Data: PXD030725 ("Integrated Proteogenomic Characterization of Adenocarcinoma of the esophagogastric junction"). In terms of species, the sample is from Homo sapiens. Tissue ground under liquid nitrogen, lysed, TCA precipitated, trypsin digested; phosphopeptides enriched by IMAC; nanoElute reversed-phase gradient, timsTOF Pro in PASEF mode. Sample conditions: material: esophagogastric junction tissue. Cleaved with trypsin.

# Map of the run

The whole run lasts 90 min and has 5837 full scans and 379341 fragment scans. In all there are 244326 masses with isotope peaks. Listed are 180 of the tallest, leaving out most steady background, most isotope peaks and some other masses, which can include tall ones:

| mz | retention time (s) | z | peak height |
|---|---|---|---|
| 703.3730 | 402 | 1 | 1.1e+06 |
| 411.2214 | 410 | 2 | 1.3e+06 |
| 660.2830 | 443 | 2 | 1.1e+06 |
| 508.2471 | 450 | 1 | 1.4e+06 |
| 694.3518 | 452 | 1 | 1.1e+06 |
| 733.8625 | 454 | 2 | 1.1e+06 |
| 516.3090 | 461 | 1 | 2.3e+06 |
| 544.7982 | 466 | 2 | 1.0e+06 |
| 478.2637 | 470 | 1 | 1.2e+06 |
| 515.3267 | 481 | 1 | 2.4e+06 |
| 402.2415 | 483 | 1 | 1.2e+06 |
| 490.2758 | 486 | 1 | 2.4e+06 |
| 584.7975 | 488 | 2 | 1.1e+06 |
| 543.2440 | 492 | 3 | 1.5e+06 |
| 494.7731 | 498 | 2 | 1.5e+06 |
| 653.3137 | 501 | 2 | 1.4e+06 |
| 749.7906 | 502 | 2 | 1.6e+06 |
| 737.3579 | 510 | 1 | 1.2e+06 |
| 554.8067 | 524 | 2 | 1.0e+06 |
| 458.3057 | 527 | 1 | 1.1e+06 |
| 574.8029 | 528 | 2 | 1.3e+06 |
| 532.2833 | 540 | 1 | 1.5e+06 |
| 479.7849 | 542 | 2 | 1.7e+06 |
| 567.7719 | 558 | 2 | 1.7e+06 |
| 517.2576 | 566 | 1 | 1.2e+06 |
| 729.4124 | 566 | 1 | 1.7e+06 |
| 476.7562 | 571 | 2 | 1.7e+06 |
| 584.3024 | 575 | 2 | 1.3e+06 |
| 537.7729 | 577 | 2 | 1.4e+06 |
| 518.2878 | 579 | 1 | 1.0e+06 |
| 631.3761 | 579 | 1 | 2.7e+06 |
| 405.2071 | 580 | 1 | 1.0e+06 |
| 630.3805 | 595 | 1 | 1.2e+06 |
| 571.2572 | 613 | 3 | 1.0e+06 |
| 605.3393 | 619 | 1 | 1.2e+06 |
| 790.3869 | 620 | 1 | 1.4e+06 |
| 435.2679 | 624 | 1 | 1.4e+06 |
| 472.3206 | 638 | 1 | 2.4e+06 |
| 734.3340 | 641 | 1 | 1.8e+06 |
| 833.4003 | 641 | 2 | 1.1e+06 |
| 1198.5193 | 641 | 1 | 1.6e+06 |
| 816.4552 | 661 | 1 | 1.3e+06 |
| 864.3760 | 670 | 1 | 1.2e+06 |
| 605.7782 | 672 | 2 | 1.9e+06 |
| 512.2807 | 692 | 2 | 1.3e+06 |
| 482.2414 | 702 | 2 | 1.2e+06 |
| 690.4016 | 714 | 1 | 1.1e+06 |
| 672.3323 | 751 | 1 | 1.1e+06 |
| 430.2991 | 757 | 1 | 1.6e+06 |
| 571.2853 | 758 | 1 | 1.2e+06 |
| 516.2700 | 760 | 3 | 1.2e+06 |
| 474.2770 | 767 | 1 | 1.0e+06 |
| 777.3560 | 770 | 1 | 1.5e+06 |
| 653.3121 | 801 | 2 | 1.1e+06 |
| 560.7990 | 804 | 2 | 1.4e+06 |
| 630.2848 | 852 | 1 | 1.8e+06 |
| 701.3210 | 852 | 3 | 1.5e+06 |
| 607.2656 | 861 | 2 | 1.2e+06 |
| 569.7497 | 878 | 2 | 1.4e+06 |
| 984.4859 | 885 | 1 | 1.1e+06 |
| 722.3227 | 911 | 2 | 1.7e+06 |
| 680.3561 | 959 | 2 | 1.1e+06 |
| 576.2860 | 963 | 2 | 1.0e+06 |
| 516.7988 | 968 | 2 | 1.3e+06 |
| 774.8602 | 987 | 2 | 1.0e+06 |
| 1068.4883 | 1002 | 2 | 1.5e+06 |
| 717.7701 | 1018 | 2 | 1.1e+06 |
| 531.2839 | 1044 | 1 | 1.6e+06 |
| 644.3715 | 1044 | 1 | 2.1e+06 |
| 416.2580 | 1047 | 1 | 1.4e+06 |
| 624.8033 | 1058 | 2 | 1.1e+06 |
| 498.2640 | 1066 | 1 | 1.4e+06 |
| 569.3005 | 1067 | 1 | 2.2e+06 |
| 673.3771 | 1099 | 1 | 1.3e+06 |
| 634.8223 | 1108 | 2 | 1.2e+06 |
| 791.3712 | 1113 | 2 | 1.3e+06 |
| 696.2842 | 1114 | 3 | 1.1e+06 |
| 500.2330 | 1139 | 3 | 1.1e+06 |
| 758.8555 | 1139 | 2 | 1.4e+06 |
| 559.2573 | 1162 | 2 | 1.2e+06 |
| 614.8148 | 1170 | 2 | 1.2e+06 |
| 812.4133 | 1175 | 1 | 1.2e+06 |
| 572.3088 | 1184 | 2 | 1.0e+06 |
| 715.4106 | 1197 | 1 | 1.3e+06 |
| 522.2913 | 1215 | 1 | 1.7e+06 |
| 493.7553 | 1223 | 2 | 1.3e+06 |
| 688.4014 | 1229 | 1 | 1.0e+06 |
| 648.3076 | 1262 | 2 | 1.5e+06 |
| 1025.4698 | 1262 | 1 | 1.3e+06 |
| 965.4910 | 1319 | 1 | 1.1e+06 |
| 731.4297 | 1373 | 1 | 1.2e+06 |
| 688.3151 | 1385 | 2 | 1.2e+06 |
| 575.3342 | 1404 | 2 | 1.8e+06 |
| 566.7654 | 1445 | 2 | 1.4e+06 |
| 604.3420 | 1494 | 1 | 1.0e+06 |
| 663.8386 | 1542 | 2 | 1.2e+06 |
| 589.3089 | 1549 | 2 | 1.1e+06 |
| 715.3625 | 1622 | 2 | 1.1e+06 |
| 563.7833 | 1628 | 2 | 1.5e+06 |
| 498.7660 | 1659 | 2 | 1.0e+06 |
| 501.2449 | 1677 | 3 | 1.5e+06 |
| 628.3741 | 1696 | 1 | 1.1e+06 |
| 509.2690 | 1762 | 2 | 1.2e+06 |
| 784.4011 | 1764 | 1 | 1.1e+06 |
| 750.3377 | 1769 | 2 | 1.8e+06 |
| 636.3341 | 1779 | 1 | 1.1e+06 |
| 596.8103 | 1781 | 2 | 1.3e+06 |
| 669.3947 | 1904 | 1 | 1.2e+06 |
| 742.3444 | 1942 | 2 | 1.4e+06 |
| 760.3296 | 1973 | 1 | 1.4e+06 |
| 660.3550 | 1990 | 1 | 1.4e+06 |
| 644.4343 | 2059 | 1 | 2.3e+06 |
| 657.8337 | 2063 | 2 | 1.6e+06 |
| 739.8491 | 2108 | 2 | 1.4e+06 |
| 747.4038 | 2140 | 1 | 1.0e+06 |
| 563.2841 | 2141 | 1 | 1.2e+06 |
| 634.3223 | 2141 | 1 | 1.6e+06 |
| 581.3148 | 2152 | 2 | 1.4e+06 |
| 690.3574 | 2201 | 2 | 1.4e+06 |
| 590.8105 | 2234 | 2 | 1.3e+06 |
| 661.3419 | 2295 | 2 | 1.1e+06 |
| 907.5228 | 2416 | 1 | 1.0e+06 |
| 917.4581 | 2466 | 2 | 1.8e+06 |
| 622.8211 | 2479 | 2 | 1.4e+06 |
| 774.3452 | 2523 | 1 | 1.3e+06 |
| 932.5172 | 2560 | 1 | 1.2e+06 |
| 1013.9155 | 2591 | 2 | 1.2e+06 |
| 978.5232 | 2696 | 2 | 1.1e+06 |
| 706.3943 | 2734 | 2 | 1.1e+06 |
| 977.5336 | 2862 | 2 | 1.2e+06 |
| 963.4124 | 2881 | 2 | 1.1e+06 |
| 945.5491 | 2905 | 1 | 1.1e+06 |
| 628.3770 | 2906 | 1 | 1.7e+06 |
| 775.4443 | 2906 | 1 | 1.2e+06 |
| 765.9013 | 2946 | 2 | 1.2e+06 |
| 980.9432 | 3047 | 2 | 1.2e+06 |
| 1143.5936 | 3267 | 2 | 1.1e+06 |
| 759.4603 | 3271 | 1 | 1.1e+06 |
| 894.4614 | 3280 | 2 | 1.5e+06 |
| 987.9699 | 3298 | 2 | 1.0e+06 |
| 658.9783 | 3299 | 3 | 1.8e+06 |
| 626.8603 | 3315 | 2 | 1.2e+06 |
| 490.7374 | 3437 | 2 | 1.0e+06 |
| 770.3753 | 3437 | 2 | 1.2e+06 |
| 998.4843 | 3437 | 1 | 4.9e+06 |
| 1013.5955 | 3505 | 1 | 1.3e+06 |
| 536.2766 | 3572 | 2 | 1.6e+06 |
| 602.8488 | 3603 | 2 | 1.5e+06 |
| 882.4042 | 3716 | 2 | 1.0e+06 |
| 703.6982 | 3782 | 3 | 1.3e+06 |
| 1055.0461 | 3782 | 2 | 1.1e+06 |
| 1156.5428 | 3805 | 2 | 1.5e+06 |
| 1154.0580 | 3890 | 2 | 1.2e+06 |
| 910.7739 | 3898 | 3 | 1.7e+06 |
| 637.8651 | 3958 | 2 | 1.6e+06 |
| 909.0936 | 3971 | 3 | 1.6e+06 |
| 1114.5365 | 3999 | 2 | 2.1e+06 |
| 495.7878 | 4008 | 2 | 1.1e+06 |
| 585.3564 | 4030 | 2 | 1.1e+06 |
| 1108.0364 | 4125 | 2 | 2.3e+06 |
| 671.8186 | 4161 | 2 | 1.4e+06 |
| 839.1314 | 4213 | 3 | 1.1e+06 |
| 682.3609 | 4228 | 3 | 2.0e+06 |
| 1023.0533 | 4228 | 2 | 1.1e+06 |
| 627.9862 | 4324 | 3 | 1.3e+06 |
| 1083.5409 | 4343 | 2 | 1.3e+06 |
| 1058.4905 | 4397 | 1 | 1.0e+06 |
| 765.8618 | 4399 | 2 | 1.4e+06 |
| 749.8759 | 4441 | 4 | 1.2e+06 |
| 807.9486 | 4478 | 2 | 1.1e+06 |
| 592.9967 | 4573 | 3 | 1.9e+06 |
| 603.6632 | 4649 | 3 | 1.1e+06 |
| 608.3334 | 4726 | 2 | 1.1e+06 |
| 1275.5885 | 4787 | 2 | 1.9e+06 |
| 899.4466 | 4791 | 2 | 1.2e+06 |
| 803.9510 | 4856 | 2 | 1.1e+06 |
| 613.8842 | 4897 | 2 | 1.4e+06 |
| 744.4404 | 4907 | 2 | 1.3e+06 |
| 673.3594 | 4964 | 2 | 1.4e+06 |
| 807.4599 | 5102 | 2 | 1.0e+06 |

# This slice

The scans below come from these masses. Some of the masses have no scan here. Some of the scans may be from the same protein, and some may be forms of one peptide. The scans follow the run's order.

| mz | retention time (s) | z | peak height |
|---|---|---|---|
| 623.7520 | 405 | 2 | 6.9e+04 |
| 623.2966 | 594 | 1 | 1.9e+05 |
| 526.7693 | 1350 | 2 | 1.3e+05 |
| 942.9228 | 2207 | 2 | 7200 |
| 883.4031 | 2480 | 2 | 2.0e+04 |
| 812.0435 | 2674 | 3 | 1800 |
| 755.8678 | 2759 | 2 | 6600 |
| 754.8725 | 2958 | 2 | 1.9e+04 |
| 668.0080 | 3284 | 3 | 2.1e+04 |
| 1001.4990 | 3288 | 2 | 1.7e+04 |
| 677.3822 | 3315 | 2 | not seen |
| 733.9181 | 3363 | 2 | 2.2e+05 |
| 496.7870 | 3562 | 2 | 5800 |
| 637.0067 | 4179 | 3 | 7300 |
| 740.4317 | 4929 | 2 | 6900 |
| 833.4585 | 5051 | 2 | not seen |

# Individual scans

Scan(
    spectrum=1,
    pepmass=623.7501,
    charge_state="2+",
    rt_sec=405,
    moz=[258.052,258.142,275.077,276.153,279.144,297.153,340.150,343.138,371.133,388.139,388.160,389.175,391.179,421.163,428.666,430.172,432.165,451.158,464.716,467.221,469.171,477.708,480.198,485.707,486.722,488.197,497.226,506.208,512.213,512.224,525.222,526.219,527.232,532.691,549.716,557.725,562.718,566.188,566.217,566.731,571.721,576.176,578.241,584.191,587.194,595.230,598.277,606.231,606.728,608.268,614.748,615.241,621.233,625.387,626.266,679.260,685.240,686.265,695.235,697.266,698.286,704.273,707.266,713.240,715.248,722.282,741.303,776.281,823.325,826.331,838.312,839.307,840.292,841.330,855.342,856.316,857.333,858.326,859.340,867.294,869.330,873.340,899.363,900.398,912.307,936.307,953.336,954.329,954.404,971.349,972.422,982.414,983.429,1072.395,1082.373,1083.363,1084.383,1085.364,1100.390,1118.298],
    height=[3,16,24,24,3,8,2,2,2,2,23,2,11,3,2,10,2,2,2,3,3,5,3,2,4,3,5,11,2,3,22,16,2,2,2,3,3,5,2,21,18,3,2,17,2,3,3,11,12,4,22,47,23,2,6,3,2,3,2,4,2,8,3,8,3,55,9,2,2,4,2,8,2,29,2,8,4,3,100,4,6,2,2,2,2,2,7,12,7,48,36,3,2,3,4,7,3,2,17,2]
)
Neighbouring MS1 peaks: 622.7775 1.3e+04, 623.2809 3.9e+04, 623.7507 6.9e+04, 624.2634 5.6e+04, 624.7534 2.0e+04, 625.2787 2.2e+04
Best candidate: NC[Carbamidomethyl]IHTDDDEK, secure, 99%
Source protein: Sulfide:quinone oxidoreductase, mitochondrial (SQOR, Q9Y6N5)
Fragment annotation: y2 276.153; y3 391.179; y4 506.208; y5 621.233; y6 722.282; y7 859.340; y7²⁺ 430.172; y8 972.422; y8²⁺ 486.722; y9²⁺ 566.731; b2 275.077; b3 388.160; b4 525.222; b5 626.266; b6 741.303; b7 856.316; b7²⁺ 428.666; b8 971.349; b9 1100.390; y2-H2O 258.142; y4-H2O 488.197; y6-H2O 704.273; y7-H2O 841.330; y7-H2O²⁺ 421.163; y8-H2O 954.404; y8-H2O²⁺ 477.708; y9-H2O²⁺ 557.725; b2-NH3 258.052; b3-NH3 371.133; b5-H2O 608.268; b7-H2O 838.312; b7-NH3 839.307; b8-H2O 953.336; b8-NH3 954.329; b9-H2O 1082.373; b9-NH3 1083.363; a4 497.226; a5 598.277; a9 1072.395; precursor-H2O²⁺ 614.748; precursor-NH3²⁺ 615.241; internal IHTD 467.221; internal C[Carbamidomethyl]IHT 512.224

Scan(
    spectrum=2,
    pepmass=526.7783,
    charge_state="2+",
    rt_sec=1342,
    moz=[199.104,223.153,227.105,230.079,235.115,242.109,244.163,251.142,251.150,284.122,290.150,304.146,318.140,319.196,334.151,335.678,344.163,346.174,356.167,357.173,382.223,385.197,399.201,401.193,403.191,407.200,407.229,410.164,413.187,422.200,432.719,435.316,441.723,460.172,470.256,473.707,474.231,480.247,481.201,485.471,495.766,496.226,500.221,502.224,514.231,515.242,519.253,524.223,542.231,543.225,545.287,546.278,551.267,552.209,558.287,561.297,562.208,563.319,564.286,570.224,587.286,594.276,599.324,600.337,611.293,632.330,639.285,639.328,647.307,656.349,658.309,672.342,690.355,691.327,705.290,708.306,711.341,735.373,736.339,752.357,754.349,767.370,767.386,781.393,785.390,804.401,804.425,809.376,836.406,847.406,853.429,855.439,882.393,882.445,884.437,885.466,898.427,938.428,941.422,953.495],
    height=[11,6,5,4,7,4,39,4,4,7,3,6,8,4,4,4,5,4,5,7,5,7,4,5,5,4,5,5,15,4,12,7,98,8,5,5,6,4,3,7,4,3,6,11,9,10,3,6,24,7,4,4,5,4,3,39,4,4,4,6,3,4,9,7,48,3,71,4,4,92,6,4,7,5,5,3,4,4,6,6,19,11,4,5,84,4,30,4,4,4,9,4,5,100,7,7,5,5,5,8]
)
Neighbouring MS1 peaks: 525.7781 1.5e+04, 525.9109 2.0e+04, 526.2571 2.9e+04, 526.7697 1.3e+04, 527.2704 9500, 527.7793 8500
Best candidate: GLPEGFAHPK, secure, 99%
Source protein: Sulfide:quinone oxidoreductase, mitochondrial (SQOR, Q9Y6N5)
Fragment annotation: y2 244.163; y5 599.324; y6 656.349; y7 785.390; y8 882.445; y8²⁺ 441.723; b7 672.342; b8 809.376; y6-NH3 639.328; y7-H2O 767.386; y8-H2O²⁺ 432.719; a8 781.393; internal PEG 284.122; internal FAH 356.167; internal PEGFA 502.224; internal PEGFAH 639.285

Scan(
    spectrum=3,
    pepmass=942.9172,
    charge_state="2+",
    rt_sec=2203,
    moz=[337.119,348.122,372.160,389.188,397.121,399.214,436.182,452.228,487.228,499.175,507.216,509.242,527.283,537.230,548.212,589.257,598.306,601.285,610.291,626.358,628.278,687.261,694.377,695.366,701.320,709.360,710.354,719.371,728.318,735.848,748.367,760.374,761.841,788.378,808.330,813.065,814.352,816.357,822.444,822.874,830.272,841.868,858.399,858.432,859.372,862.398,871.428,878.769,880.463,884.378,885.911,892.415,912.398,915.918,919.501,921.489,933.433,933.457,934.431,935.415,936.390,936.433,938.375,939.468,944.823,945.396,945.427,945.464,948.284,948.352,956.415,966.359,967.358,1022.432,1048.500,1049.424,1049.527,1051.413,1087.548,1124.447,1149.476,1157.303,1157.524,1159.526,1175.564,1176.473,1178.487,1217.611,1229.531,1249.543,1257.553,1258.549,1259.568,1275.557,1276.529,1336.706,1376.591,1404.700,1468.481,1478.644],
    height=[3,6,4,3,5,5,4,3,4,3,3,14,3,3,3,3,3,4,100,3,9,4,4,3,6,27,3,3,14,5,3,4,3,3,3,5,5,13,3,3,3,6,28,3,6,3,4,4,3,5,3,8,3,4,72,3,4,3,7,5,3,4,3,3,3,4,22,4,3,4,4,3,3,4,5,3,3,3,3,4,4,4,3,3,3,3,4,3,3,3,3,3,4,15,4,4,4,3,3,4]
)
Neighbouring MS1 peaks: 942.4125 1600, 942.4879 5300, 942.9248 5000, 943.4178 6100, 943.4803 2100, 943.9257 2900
Best candidate: KYDGYTSC[Trioxidation]PLVTGYNR, probable, 90%
Source protein: Sulfide:quinone oxidoreductase, mitochondrial (SQOR, Q9Y6N5)
Fragment annotation: y3 452.228; y4 509.242; y5 610.291; y6 709.360; y7 822.444; y8 919.501; y10 1157.524; y11 1258.549; y13 1478.644; b6 728.318; b8 966.359; b10 1176.473; b11 1275.557; b12 1376.591; b3-H2O 389.188; b8-H2O 948.352; b11-H2O 1257.553; internal TGYN 436.182; b8 isotope 967.358

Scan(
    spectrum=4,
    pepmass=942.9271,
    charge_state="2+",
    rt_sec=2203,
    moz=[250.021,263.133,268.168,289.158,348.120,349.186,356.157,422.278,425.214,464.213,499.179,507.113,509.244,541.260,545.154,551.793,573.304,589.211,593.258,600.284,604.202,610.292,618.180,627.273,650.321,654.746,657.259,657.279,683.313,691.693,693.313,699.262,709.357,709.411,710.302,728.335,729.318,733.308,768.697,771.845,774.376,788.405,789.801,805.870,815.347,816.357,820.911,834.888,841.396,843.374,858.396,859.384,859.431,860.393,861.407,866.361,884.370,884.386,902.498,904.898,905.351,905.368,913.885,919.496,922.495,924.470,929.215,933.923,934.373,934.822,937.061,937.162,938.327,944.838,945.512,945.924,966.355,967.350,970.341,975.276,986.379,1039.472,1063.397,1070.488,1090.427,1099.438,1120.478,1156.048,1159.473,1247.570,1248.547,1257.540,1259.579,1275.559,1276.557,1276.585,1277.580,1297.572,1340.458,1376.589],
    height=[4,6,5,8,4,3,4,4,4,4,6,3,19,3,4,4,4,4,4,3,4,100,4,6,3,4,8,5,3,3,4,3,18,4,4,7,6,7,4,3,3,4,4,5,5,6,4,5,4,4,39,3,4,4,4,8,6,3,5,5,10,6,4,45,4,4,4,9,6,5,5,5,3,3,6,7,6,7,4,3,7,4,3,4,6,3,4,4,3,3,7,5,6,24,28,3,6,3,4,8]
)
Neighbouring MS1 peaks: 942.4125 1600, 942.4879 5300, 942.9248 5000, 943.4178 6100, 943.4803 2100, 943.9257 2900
Same precursor as scan 3 and at about the same time. Shared peaks include scan 3's b6, b8, b11, b12, y4, y5, y6 and y8.
Best candidate: KYDGYTSC[Trioxidation]PLVTGYNR, probable, 90%
Source protein: Sulfide:quinone oxidoreductase, mitochondrial (SQOR, Q9Y6N5)
Fragment annotation: y2 289.158; y4 509.244; y5 610.292; y6 709.357; y8 919.496; y9 1070.488; b4 464.213; b5 627.273; b6 728.335; b7 815.347; b8 966.355; b9 1063.397; b11 1275.559; b12 1376.589; y5-NH3 593.258; b6-H2O 710.302; b10-NH3 1159.473; b11-H2O 1257.540; precursor-H2O²⁺ 933.923; internal YDGY 499.179; b8 isotope 967.350; b11 isotope 1276.557

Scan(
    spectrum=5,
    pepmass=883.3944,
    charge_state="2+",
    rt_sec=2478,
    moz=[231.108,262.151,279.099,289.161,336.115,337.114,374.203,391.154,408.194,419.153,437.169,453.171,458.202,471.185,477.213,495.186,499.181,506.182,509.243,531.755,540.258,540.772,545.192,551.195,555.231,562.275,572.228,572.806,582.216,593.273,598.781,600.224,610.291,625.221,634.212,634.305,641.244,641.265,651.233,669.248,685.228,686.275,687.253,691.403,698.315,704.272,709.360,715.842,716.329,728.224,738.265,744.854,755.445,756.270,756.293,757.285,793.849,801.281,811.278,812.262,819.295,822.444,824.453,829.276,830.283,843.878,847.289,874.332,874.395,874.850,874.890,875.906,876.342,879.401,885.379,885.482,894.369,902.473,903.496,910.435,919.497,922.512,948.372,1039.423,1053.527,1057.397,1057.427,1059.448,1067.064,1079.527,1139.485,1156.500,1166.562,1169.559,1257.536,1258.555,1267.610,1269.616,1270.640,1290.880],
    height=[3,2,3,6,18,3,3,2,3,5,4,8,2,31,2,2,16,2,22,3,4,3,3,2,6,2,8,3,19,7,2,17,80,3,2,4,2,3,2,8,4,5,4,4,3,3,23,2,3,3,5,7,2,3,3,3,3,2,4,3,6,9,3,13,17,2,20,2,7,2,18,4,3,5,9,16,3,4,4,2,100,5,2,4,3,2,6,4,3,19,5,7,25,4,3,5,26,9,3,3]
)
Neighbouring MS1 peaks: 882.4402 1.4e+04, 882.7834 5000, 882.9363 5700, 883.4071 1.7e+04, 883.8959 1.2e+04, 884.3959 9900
Compared with scan 3, this peptide measures about 119.05 Da lighter. Recurring here: that scan's y4, y5, y6, y7 and y8. Shifted by that mass: scan 3's b10 to 1057.427 (b9 here), b11 to 1156.500 (b10 here), b12 to 1257.536 (b11 here).
Best candidate: YDGYTSC[Carbamidomethyl]PLVTGYNR, secure, 99%
Source protein: Sulfide:quinone oxidoreductase, mitochondrial (SQOR, Q9Y6N5)
Fragment annotation: y2 289.161; y4 509.243; y5 610.291; y6 709.360; y7 822.444; y8 919.497; y9 1079.527; y9²⁺ 540.258; y10 1166.562; y11 1267.610; y11²⁺ 634.305; y12²⁺ 715.842; b2 279.099; b3 336.115; b4 499.181; b5 600.224; b6 687.253; b7 847.289; b9 1057.427; b10 1156.500; b11 1257.536; y5-NH3 593.273; y8-NH3 902.473; y9-NH3²⁺ 531.755; b5-H2O 582.216; b6-H2O 669.248; b7-H2O 829.276; b9-H2O 1039.423; a4 471.185; a7 819.295; precursor-H2O²⁺ 874.395; precursor-NH3²⁺ 874.890; internal SC[Carbamidomethyl]PL 458.202

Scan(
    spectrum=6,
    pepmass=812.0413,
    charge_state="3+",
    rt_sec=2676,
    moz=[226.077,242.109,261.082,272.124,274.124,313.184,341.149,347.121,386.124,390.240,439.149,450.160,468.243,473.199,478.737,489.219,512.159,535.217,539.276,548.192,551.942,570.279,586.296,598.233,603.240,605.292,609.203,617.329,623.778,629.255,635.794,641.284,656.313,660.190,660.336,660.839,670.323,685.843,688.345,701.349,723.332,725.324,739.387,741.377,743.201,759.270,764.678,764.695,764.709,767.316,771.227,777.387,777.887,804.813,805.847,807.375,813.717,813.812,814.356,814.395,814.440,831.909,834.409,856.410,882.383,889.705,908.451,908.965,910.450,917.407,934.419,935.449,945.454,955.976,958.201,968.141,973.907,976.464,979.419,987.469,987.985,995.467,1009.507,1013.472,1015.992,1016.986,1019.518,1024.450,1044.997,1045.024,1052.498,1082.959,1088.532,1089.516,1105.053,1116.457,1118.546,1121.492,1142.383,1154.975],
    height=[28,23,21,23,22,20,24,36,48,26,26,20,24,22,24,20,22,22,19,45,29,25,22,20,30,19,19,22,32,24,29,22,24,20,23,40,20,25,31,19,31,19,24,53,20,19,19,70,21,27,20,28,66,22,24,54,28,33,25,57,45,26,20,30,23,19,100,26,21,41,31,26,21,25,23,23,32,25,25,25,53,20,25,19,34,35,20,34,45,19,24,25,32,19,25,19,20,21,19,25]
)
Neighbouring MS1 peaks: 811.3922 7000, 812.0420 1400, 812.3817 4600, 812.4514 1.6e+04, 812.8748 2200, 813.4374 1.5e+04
Best candidate: SGDSGGSAYVAYNIHVN[Deamidated]GVLHC[Carbamidomethyl]R, uncertain, 60%; alternatively none of these, uncertain, 40%
Source protein: Sorting nexin-17 (SNX17, Q15036), if the peptide is right
Fragment annotation: y6 741.377; y7 856.410; y11²⁺ 660.336; y13²⁺ 777.387; y15²⁺ 908.451; y17²⁺ 987.469; y18²⁺ 1015.992; b4 347.121; b7 548.192; y16-NH3²⁺ 935.449; b5-H2O 386.124; b22-H2O²⁺ 1121.492

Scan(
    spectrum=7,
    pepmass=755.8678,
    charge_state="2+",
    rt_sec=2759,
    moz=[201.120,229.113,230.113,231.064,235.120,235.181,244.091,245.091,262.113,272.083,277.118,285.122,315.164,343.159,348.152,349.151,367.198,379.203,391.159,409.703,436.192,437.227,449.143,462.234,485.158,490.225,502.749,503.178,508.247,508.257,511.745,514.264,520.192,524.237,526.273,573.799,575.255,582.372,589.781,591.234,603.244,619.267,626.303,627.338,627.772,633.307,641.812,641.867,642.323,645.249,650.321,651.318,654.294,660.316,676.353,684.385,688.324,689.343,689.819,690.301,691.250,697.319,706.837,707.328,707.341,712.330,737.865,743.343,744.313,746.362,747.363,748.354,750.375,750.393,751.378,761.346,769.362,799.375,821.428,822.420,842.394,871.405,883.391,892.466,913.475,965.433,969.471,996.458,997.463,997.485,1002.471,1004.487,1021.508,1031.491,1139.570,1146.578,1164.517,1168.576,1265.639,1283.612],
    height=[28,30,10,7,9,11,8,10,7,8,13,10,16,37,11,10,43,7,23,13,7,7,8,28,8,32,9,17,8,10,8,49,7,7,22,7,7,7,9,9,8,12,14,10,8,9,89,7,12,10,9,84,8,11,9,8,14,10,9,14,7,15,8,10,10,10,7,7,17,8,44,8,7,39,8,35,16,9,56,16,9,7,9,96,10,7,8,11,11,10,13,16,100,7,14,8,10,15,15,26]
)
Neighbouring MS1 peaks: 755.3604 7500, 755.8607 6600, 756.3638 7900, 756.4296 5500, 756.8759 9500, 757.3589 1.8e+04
Best candidate: VENFEAAVHFYGK, secure, 99%
Source protein: Small glutamine-rich tetratricopeptide repeat-containing protein alpha (SGTA, O43765)
Fragment annotation: y3 367.198; y4 514.264; y5 651.318; y6 750.393; y7 821.428; y8 892.466; y9 1021.508; y10 1168.576; y11²⁺ 641.812; b3 343.159; b4 490.225; b5 619.267; b6 690.301; b7 761.346; b9 997.463; b11²⁺ 654.294; y9-NH3 1004.487; y9-NH3²⁺ 502.749; y11-NH3²⁺ 633.307; y12-H2O²⁺ 697.319; b7-H2O 743.343; b7-NH3 744.313; b8-H2O 842.394; a2 201.120; a3 315.164; a4 462.234; a9 969.471; precursor-NH3²⁺ 747.363; internal EN 244.091; internal FE 277.118; internal FEA 348.152; internal ENF 391.159

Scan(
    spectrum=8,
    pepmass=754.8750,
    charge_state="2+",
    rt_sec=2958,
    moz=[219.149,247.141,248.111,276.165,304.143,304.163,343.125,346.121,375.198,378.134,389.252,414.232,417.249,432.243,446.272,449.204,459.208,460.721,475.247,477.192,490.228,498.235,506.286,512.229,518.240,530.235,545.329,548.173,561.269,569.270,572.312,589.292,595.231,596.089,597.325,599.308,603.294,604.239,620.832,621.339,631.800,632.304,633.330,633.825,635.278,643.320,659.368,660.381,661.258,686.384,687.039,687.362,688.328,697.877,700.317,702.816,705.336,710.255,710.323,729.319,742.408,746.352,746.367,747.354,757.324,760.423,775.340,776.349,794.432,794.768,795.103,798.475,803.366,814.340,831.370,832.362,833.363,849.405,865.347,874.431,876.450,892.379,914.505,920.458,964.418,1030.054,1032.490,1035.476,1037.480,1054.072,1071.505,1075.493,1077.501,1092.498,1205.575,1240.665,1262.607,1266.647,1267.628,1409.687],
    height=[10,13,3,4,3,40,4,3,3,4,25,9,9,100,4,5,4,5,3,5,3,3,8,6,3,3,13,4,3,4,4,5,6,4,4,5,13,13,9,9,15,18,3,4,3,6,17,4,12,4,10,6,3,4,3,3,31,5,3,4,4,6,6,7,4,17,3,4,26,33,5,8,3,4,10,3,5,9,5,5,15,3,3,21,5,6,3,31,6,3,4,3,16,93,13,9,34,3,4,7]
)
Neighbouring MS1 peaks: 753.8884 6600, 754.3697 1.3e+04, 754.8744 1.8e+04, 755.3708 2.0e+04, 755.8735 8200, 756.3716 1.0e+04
Best candidate: VFGIGDC[Carbamidomethyl]TNLPTSK, secure, 99%
Source protein: Sulfide:quinone oxidoreductase, mitochondrial (SQOR, Q9Y6N5)
Fragment annotation: y4 432.243; y5 545.329; y6 659.368; y7 760.423; y8 920.458; y8²⁺ 460.721; y9 1035.476; y9²⁺ 518.240; y10 1092.498; y11 1205.575; y11²⁺ 603.294; y12 1262.607; y12²⁺ 631.800; y13 1409.687; y13²⁺ 705.336; b2 247.141; b3 304.163; b4 417.249; b6 589.292; b9 964.418; b10 1077.501; y4-H2O 414.232; y7-H2O 742.408; y10-NH3 1075.493; b8-H2O 832.362; a2 219.149; a3 276.165; a4 389.252; precursor-NH3²⁺ 746.367; y12²⁺ isotope 632.304

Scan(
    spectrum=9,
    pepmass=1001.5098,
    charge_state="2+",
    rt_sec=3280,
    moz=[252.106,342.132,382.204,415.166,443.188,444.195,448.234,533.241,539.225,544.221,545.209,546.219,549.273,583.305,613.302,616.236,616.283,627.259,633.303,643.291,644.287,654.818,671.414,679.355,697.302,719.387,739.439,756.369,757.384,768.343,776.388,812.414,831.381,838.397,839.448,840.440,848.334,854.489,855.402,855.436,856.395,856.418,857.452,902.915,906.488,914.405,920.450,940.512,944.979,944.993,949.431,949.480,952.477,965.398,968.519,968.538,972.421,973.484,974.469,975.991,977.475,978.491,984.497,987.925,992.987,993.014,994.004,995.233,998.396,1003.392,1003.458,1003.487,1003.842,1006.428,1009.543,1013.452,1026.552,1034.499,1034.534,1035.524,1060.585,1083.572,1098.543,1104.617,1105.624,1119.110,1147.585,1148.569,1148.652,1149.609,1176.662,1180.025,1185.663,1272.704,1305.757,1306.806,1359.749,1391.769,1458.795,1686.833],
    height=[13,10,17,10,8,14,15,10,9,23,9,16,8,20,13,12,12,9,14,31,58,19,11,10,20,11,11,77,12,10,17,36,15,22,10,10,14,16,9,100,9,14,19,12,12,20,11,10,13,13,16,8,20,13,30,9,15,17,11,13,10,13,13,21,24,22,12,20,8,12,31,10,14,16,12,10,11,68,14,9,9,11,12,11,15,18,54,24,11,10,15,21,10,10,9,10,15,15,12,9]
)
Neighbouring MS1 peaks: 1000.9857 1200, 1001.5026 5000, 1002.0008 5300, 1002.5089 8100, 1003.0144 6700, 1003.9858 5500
Best candidate: NHYEVLVLGGGSGGITMAAR, secure, 99%
Source protein: Sulfide:quinone oxidoreductase, mitochondrial (SQOR, Q9Y6N5)
Fragment annotation: y4 448.234; y5 549.273; y7 719.387; y10 920.450; y11 977.475; y12 1034.499; y13 1147.585; y15 1359.749; y16 1458.795; b2 252.106; b3 415.166; b4 544.221; b5 643.291; b6 756.369; b7 855.436; b8 968.519; b7-NH3 838.397; precursor-NH3²⁺ 992.987

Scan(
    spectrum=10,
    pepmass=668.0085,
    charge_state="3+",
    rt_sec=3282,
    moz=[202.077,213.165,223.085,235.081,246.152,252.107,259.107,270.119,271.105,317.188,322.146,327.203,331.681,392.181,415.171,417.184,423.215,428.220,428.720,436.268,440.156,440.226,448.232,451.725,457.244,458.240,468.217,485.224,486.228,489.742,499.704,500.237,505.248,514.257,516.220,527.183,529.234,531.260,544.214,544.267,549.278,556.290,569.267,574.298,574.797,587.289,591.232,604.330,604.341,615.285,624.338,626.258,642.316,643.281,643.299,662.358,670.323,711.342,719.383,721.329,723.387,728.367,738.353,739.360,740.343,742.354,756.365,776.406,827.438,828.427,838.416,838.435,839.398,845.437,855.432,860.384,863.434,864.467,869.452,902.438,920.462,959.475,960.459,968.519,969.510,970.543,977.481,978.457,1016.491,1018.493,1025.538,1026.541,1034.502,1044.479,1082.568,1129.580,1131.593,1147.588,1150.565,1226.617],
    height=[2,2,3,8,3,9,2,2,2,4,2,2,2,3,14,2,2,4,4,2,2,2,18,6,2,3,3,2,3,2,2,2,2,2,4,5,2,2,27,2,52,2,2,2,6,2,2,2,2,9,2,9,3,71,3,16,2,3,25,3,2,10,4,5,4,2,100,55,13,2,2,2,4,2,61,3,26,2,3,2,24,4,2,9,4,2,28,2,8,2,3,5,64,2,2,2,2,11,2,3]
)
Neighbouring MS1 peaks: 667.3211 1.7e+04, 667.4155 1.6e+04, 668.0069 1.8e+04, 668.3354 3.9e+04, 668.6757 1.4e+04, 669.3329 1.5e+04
Same neutral mass as scan 9, in a different charge state and at about the same time. Recurring here: scan 9's b8, y4, y5, y7, y10, y11, y12 and y13.
Best candidate: NHYEVLVLGGGSGGITMAAR, secure, 99%
Source protein: Sulfide:quinone oxidoreductase, mitochondrial (SQOR, Q9Y6N5)
Fragment annotation: y2 246.152; y3 317.188; y4 448.232; y5 549.278; y6 662.358; y6²⁺ 331.681; y7 719.383; y8 776.406; y9 863.434; y10 920.462; y11 977.481; y12 1034.502; y13 1147.588; y13²⁺ 574.298; b2 252.107; b3 415.171; b4 544.214; b5 643.281; b5²⁺ 322.146; b6 756.365; b7 855.432; b7²⁺ 428.220; b8 968.519; b9 1025.538; b10 1082.568; b12 1226.617; b13²⁺ 642.316; y5-H2O 531.260; y9-H2O 845.437; y9-H2O²⁺ 423.215; y10-H2O 902.438; y10-H2O²⁺ 451.725; y11-H2O 959.475; y11-NH3 960.459; y12-H2O 1016.491; y13-H2O 1129.580; b2-NH3 235.081; b4-NH3 527.183; b5-NH3 626.258; b6-H2O 738.353; b7-NH3 838.416; a4 516.220; a5 615.285; a6 728.367; a7 827.438; internal VLGG 327.203; internal YEV 392.181; b7²⁺ isotope 428.720

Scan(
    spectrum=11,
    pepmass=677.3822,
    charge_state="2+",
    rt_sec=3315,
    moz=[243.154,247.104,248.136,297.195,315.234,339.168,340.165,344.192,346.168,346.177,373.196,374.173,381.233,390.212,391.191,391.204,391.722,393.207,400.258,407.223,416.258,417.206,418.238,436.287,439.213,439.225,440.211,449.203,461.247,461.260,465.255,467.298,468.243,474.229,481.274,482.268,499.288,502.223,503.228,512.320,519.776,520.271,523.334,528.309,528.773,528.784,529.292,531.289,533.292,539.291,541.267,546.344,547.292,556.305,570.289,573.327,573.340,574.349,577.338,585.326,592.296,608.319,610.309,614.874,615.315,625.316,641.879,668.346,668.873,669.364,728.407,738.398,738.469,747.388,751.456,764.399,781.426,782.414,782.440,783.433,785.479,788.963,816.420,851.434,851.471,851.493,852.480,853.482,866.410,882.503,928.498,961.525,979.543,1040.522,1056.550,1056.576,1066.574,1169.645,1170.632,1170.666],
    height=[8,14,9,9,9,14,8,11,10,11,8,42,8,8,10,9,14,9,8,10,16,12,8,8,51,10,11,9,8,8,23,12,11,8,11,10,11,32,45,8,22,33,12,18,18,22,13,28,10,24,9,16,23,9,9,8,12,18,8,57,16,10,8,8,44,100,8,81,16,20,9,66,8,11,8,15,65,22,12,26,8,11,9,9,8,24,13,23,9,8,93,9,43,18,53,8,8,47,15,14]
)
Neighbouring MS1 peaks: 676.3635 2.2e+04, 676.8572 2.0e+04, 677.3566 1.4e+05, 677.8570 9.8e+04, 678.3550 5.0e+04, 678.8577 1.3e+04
Best candidate: AIIQFLHDQLR, secure, 99%
Source protein: Small glutamine-rich tetratricopeptide repeat-containing protein alpha (SGTA, O43765)
Fragment annotation: y3 416.258; y4 531.289; y5 668.346; y6 781.426; y7 928.498; y8 1056.550; y8²⁺ 528.784; y9 1169.645; y9²⁺ 585.326; y10²⁺ 641.879; b5 573.340; b9 1066.574; y6-NH3 764.399; y8-H2O²⁺ 519.776; y8-NH3²⁺ 520.271; b5-NH3 556.305; b8-NH3²⁺ 461.247; precursor-NH3²⁺ 668.873

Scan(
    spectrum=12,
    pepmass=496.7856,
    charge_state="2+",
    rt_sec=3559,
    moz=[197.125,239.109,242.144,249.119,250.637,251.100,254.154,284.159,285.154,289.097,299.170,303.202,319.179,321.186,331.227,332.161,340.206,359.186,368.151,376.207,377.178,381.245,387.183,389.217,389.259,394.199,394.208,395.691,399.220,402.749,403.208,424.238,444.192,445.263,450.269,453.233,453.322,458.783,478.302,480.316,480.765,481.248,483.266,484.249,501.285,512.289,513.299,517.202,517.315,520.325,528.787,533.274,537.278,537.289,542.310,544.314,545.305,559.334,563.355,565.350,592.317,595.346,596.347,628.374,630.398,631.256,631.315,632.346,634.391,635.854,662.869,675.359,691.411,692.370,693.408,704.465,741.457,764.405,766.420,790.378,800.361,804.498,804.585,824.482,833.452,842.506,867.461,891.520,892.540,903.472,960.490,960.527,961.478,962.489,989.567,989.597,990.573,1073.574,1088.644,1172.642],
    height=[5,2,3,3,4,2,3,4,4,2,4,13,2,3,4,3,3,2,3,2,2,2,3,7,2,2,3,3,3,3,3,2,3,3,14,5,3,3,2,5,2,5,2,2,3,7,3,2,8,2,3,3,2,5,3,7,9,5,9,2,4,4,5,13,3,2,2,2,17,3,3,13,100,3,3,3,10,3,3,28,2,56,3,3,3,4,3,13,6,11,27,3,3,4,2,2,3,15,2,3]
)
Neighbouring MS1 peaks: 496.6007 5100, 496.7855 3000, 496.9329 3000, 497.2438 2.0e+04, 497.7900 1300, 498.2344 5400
Best candidate: TSLGAIFGVK, secure, 99%
Source protein: Sulfide:quinone oxidoreductase, mitochondrial (SQOR, Q9Y6N5)
Fragment annotation: y3 303.202; y4 450.269; y5 563.355; y6 634.391; y7 691.411; y8 804.498; y8²⁺ 402.749; y9 891.520; b4 359.186; b3-H2O 284.159; internal GAIF 389.217

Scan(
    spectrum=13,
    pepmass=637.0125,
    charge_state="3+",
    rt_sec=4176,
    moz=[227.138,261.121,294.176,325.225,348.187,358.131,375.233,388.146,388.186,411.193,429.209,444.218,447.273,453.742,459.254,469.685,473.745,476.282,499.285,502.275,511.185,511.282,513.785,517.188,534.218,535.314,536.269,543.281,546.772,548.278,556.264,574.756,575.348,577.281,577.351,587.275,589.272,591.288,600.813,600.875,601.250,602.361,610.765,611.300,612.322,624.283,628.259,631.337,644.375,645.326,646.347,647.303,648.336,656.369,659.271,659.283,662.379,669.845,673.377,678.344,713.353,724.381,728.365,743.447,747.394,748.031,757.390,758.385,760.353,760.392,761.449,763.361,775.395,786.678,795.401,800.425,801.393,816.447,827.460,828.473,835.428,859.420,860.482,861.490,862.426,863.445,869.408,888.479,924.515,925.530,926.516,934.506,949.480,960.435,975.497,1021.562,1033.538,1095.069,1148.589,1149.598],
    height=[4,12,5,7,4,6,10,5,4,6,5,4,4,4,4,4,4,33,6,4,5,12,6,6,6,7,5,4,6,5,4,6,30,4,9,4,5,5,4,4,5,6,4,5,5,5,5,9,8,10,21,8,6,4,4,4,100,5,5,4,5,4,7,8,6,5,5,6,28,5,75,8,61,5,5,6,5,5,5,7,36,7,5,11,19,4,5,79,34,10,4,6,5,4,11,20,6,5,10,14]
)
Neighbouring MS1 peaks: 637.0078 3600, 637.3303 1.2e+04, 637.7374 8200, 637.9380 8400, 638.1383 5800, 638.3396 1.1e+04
Best candidate: KLQEFELPYVSVTSLR, secure, 99%
Source protein: Sorting nexin-17 (SNX17, Q15036)
Fragment annotation: y3 375.233; y4 476.282; y5 575.348; y6 662.379; y7 761.449; y8 924.515; y9 1021.562; y9²⁺ 511.282; b4 499.285; b5 646.347; b6 775.395; b7 888.479; b9 1148.589; y4-NH3 459.254; y6-H2O 644.375; y9-H2O²⁺ 502.275; b6-H2O 757.390; a7 860.482; precursor-NH3³⁺ 631.337; internal PY 261.121; internal QEFE 534.218; b9 isotope 1149.598

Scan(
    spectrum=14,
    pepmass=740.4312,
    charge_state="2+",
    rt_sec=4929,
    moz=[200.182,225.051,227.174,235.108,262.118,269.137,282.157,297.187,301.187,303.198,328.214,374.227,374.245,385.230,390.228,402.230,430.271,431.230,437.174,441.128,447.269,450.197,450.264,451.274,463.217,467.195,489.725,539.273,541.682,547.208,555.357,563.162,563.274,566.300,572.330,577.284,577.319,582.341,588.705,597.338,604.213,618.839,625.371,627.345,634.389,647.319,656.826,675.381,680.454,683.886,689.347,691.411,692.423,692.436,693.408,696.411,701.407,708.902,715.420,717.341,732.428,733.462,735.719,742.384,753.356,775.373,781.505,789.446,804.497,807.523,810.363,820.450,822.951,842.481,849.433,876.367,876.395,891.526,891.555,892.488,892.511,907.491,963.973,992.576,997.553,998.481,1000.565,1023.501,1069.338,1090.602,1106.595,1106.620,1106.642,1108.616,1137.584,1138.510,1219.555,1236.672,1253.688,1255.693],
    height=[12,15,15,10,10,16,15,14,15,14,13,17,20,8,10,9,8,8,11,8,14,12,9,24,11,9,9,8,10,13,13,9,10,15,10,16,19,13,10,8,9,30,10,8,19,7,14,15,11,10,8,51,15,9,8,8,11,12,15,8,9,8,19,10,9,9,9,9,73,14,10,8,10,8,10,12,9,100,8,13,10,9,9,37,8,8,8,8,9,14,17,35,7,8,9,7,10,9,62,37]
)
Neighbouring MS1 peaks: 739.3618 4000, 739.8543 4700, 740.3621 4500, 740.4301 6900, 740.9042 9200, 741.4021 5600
Against scan 12, this peptide measures about 487.29 Da heavier. Shared peaks include that scan's y3, y4, y6, y7, y8 and y9.
Best candidate: IIFNTSLGAIFGVK, secure, 99%
Source protein: Sulfide:quinone oxidoreductase, mitochondrial (SQOR, Q9Y6N5)
Fragment annotation: y3 303.198; y4 450.264; y6 634.389; y7 691.411; y8 804.497; y9 891.526; y10 992.576; y11 1106.620; y12 1253.688; y12²⁺ 627.345; y13²⁺ 683.886; b2 227.174; b3 374.245; b7 789.446; y12-NH3 1236.672; y12-NH3²⁺ 618.839; y13-NH3²⁺ 675.381; internal FNTS 450.197

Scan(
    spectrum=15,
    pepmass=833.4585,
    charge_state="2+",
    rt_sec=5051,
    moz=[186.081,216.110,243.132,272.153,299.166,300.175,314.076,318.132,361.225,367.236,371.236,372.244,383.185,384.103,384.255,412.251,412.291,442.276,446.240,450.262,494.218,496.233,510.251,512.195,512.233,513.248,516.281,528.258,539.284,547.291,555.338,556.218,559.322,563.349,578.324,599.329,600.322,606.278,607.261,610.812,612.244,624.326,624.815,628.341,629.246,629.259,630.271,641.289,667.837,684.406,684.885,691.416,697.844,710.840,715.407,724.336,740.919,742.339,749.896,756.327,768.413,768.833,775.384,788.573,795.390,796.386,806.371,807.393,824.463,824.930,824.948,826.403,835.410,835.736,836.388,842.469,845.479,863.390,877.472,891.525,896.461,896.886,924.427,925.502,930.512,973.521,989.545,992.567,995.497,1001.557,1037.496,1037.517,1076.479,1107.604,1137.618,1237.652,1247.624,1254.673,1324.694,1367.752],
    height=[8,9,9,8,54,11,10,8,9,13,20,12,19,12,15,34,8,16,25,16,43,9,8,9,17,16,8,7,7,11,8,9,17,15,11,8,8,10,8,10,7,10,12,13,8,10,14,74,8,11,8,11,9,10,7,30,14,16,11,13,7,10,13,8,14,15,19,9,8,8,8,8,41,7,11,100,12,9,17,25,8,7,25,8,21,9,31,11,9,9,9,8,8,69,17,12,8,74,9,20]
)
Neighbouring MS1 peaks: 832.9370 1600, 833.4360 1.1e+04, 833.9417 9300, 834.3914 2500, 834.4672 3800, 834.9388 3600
Compared with scan 14, the neutral mass is about 186.05 Da heavier. Recurring here: scan 14's y4, y7, y9 and y10.
Best candidate: ANIIFN[Deamidated]TSLGAIFGVK, secure, 99%
Source protein: Sulfide:quinone oxidoreductase, mitochondrial (SQOR, Q9Y6N5)
Fragment annotation: y4 450.262; y5 563.349; y7 691.416; y9 891.525; y10 992.567; y11 1107.604; y12 1254.673; y13 1367.752; y14²⁺ 740.919; b3 299.166; b4 412.251; b5 559.322; b7 775.384; y12-NH3 1237.652; precursor-H2O²⁺ 824.463; precursor-NH3²⁺ 824.948

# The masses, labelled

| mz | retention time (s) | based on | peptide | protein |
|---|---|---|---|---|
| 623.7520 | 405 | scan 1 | NC[Carbamidomethyl]IHTDDDEK | SQOR |
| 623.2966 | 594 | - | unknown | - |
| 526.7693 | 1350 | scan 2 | GLPEGFAHPK | SQOR |
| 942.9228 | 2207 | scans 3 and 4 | KYDGYTSC[Trioxidation]PLVTGYNR | SQOR |
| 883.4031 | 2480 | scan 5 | YDGYTSC[Carbamidomethyl]PLVTGYNR | SQOR |
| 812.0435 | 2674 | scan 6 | SGDSGGSAYVAYNIHVN[Deamidated]GVLHC[Carbamidomethyl]R (uncertain) | SNX17, if the peptide is right |
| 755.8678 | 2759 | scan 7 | VENFEAAVHFYGK | SGTA |
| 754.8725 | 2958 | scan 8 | VFGIGDC[Carbamidomethyl]TNLPTSK | SQOR |
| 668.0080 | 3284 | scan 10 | NHYEVLVLGGGSGGITMAAR | SQOR |
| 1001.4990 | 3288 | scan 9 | NHYEVLVLGGGSGGITMAAR | SQOR |
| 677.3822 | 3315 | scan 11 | AIIQFLHDQLR | SGTA |
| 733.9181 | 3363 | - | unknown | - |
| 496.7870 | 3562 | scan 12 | TSLGAIFGVK | SQOR |
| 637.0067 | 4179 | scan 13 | KLQEFELPYVSVTSLR | SNX17 |
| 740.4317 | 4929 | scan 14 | IIFNTSLGAIFGVK | SQOR |
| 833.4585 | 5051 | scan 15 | ANIIFN[Deamidated]TSLGAIFGVK | SQOR |

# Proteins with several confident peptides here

- Scans 1, 2, 3, 4, 5, 8, 9, 10, 12, 14 and 15: 9 peptides of Sulfide:quinone oxidoreductase, mitochondrial (SQOR, Q9Y6N5). These scans cover residues 42-61, 126-135, 156-165, 225-240, 331-344 and 372-387 of its 450 residues.
- Scans 7 and 11: 2 peptides of Small glutamine-rich tetratricopeptide repeat-containing protein alpha (SGTA, O43765). These scans cover residues 10-20 and 104-116 of its 313 residues.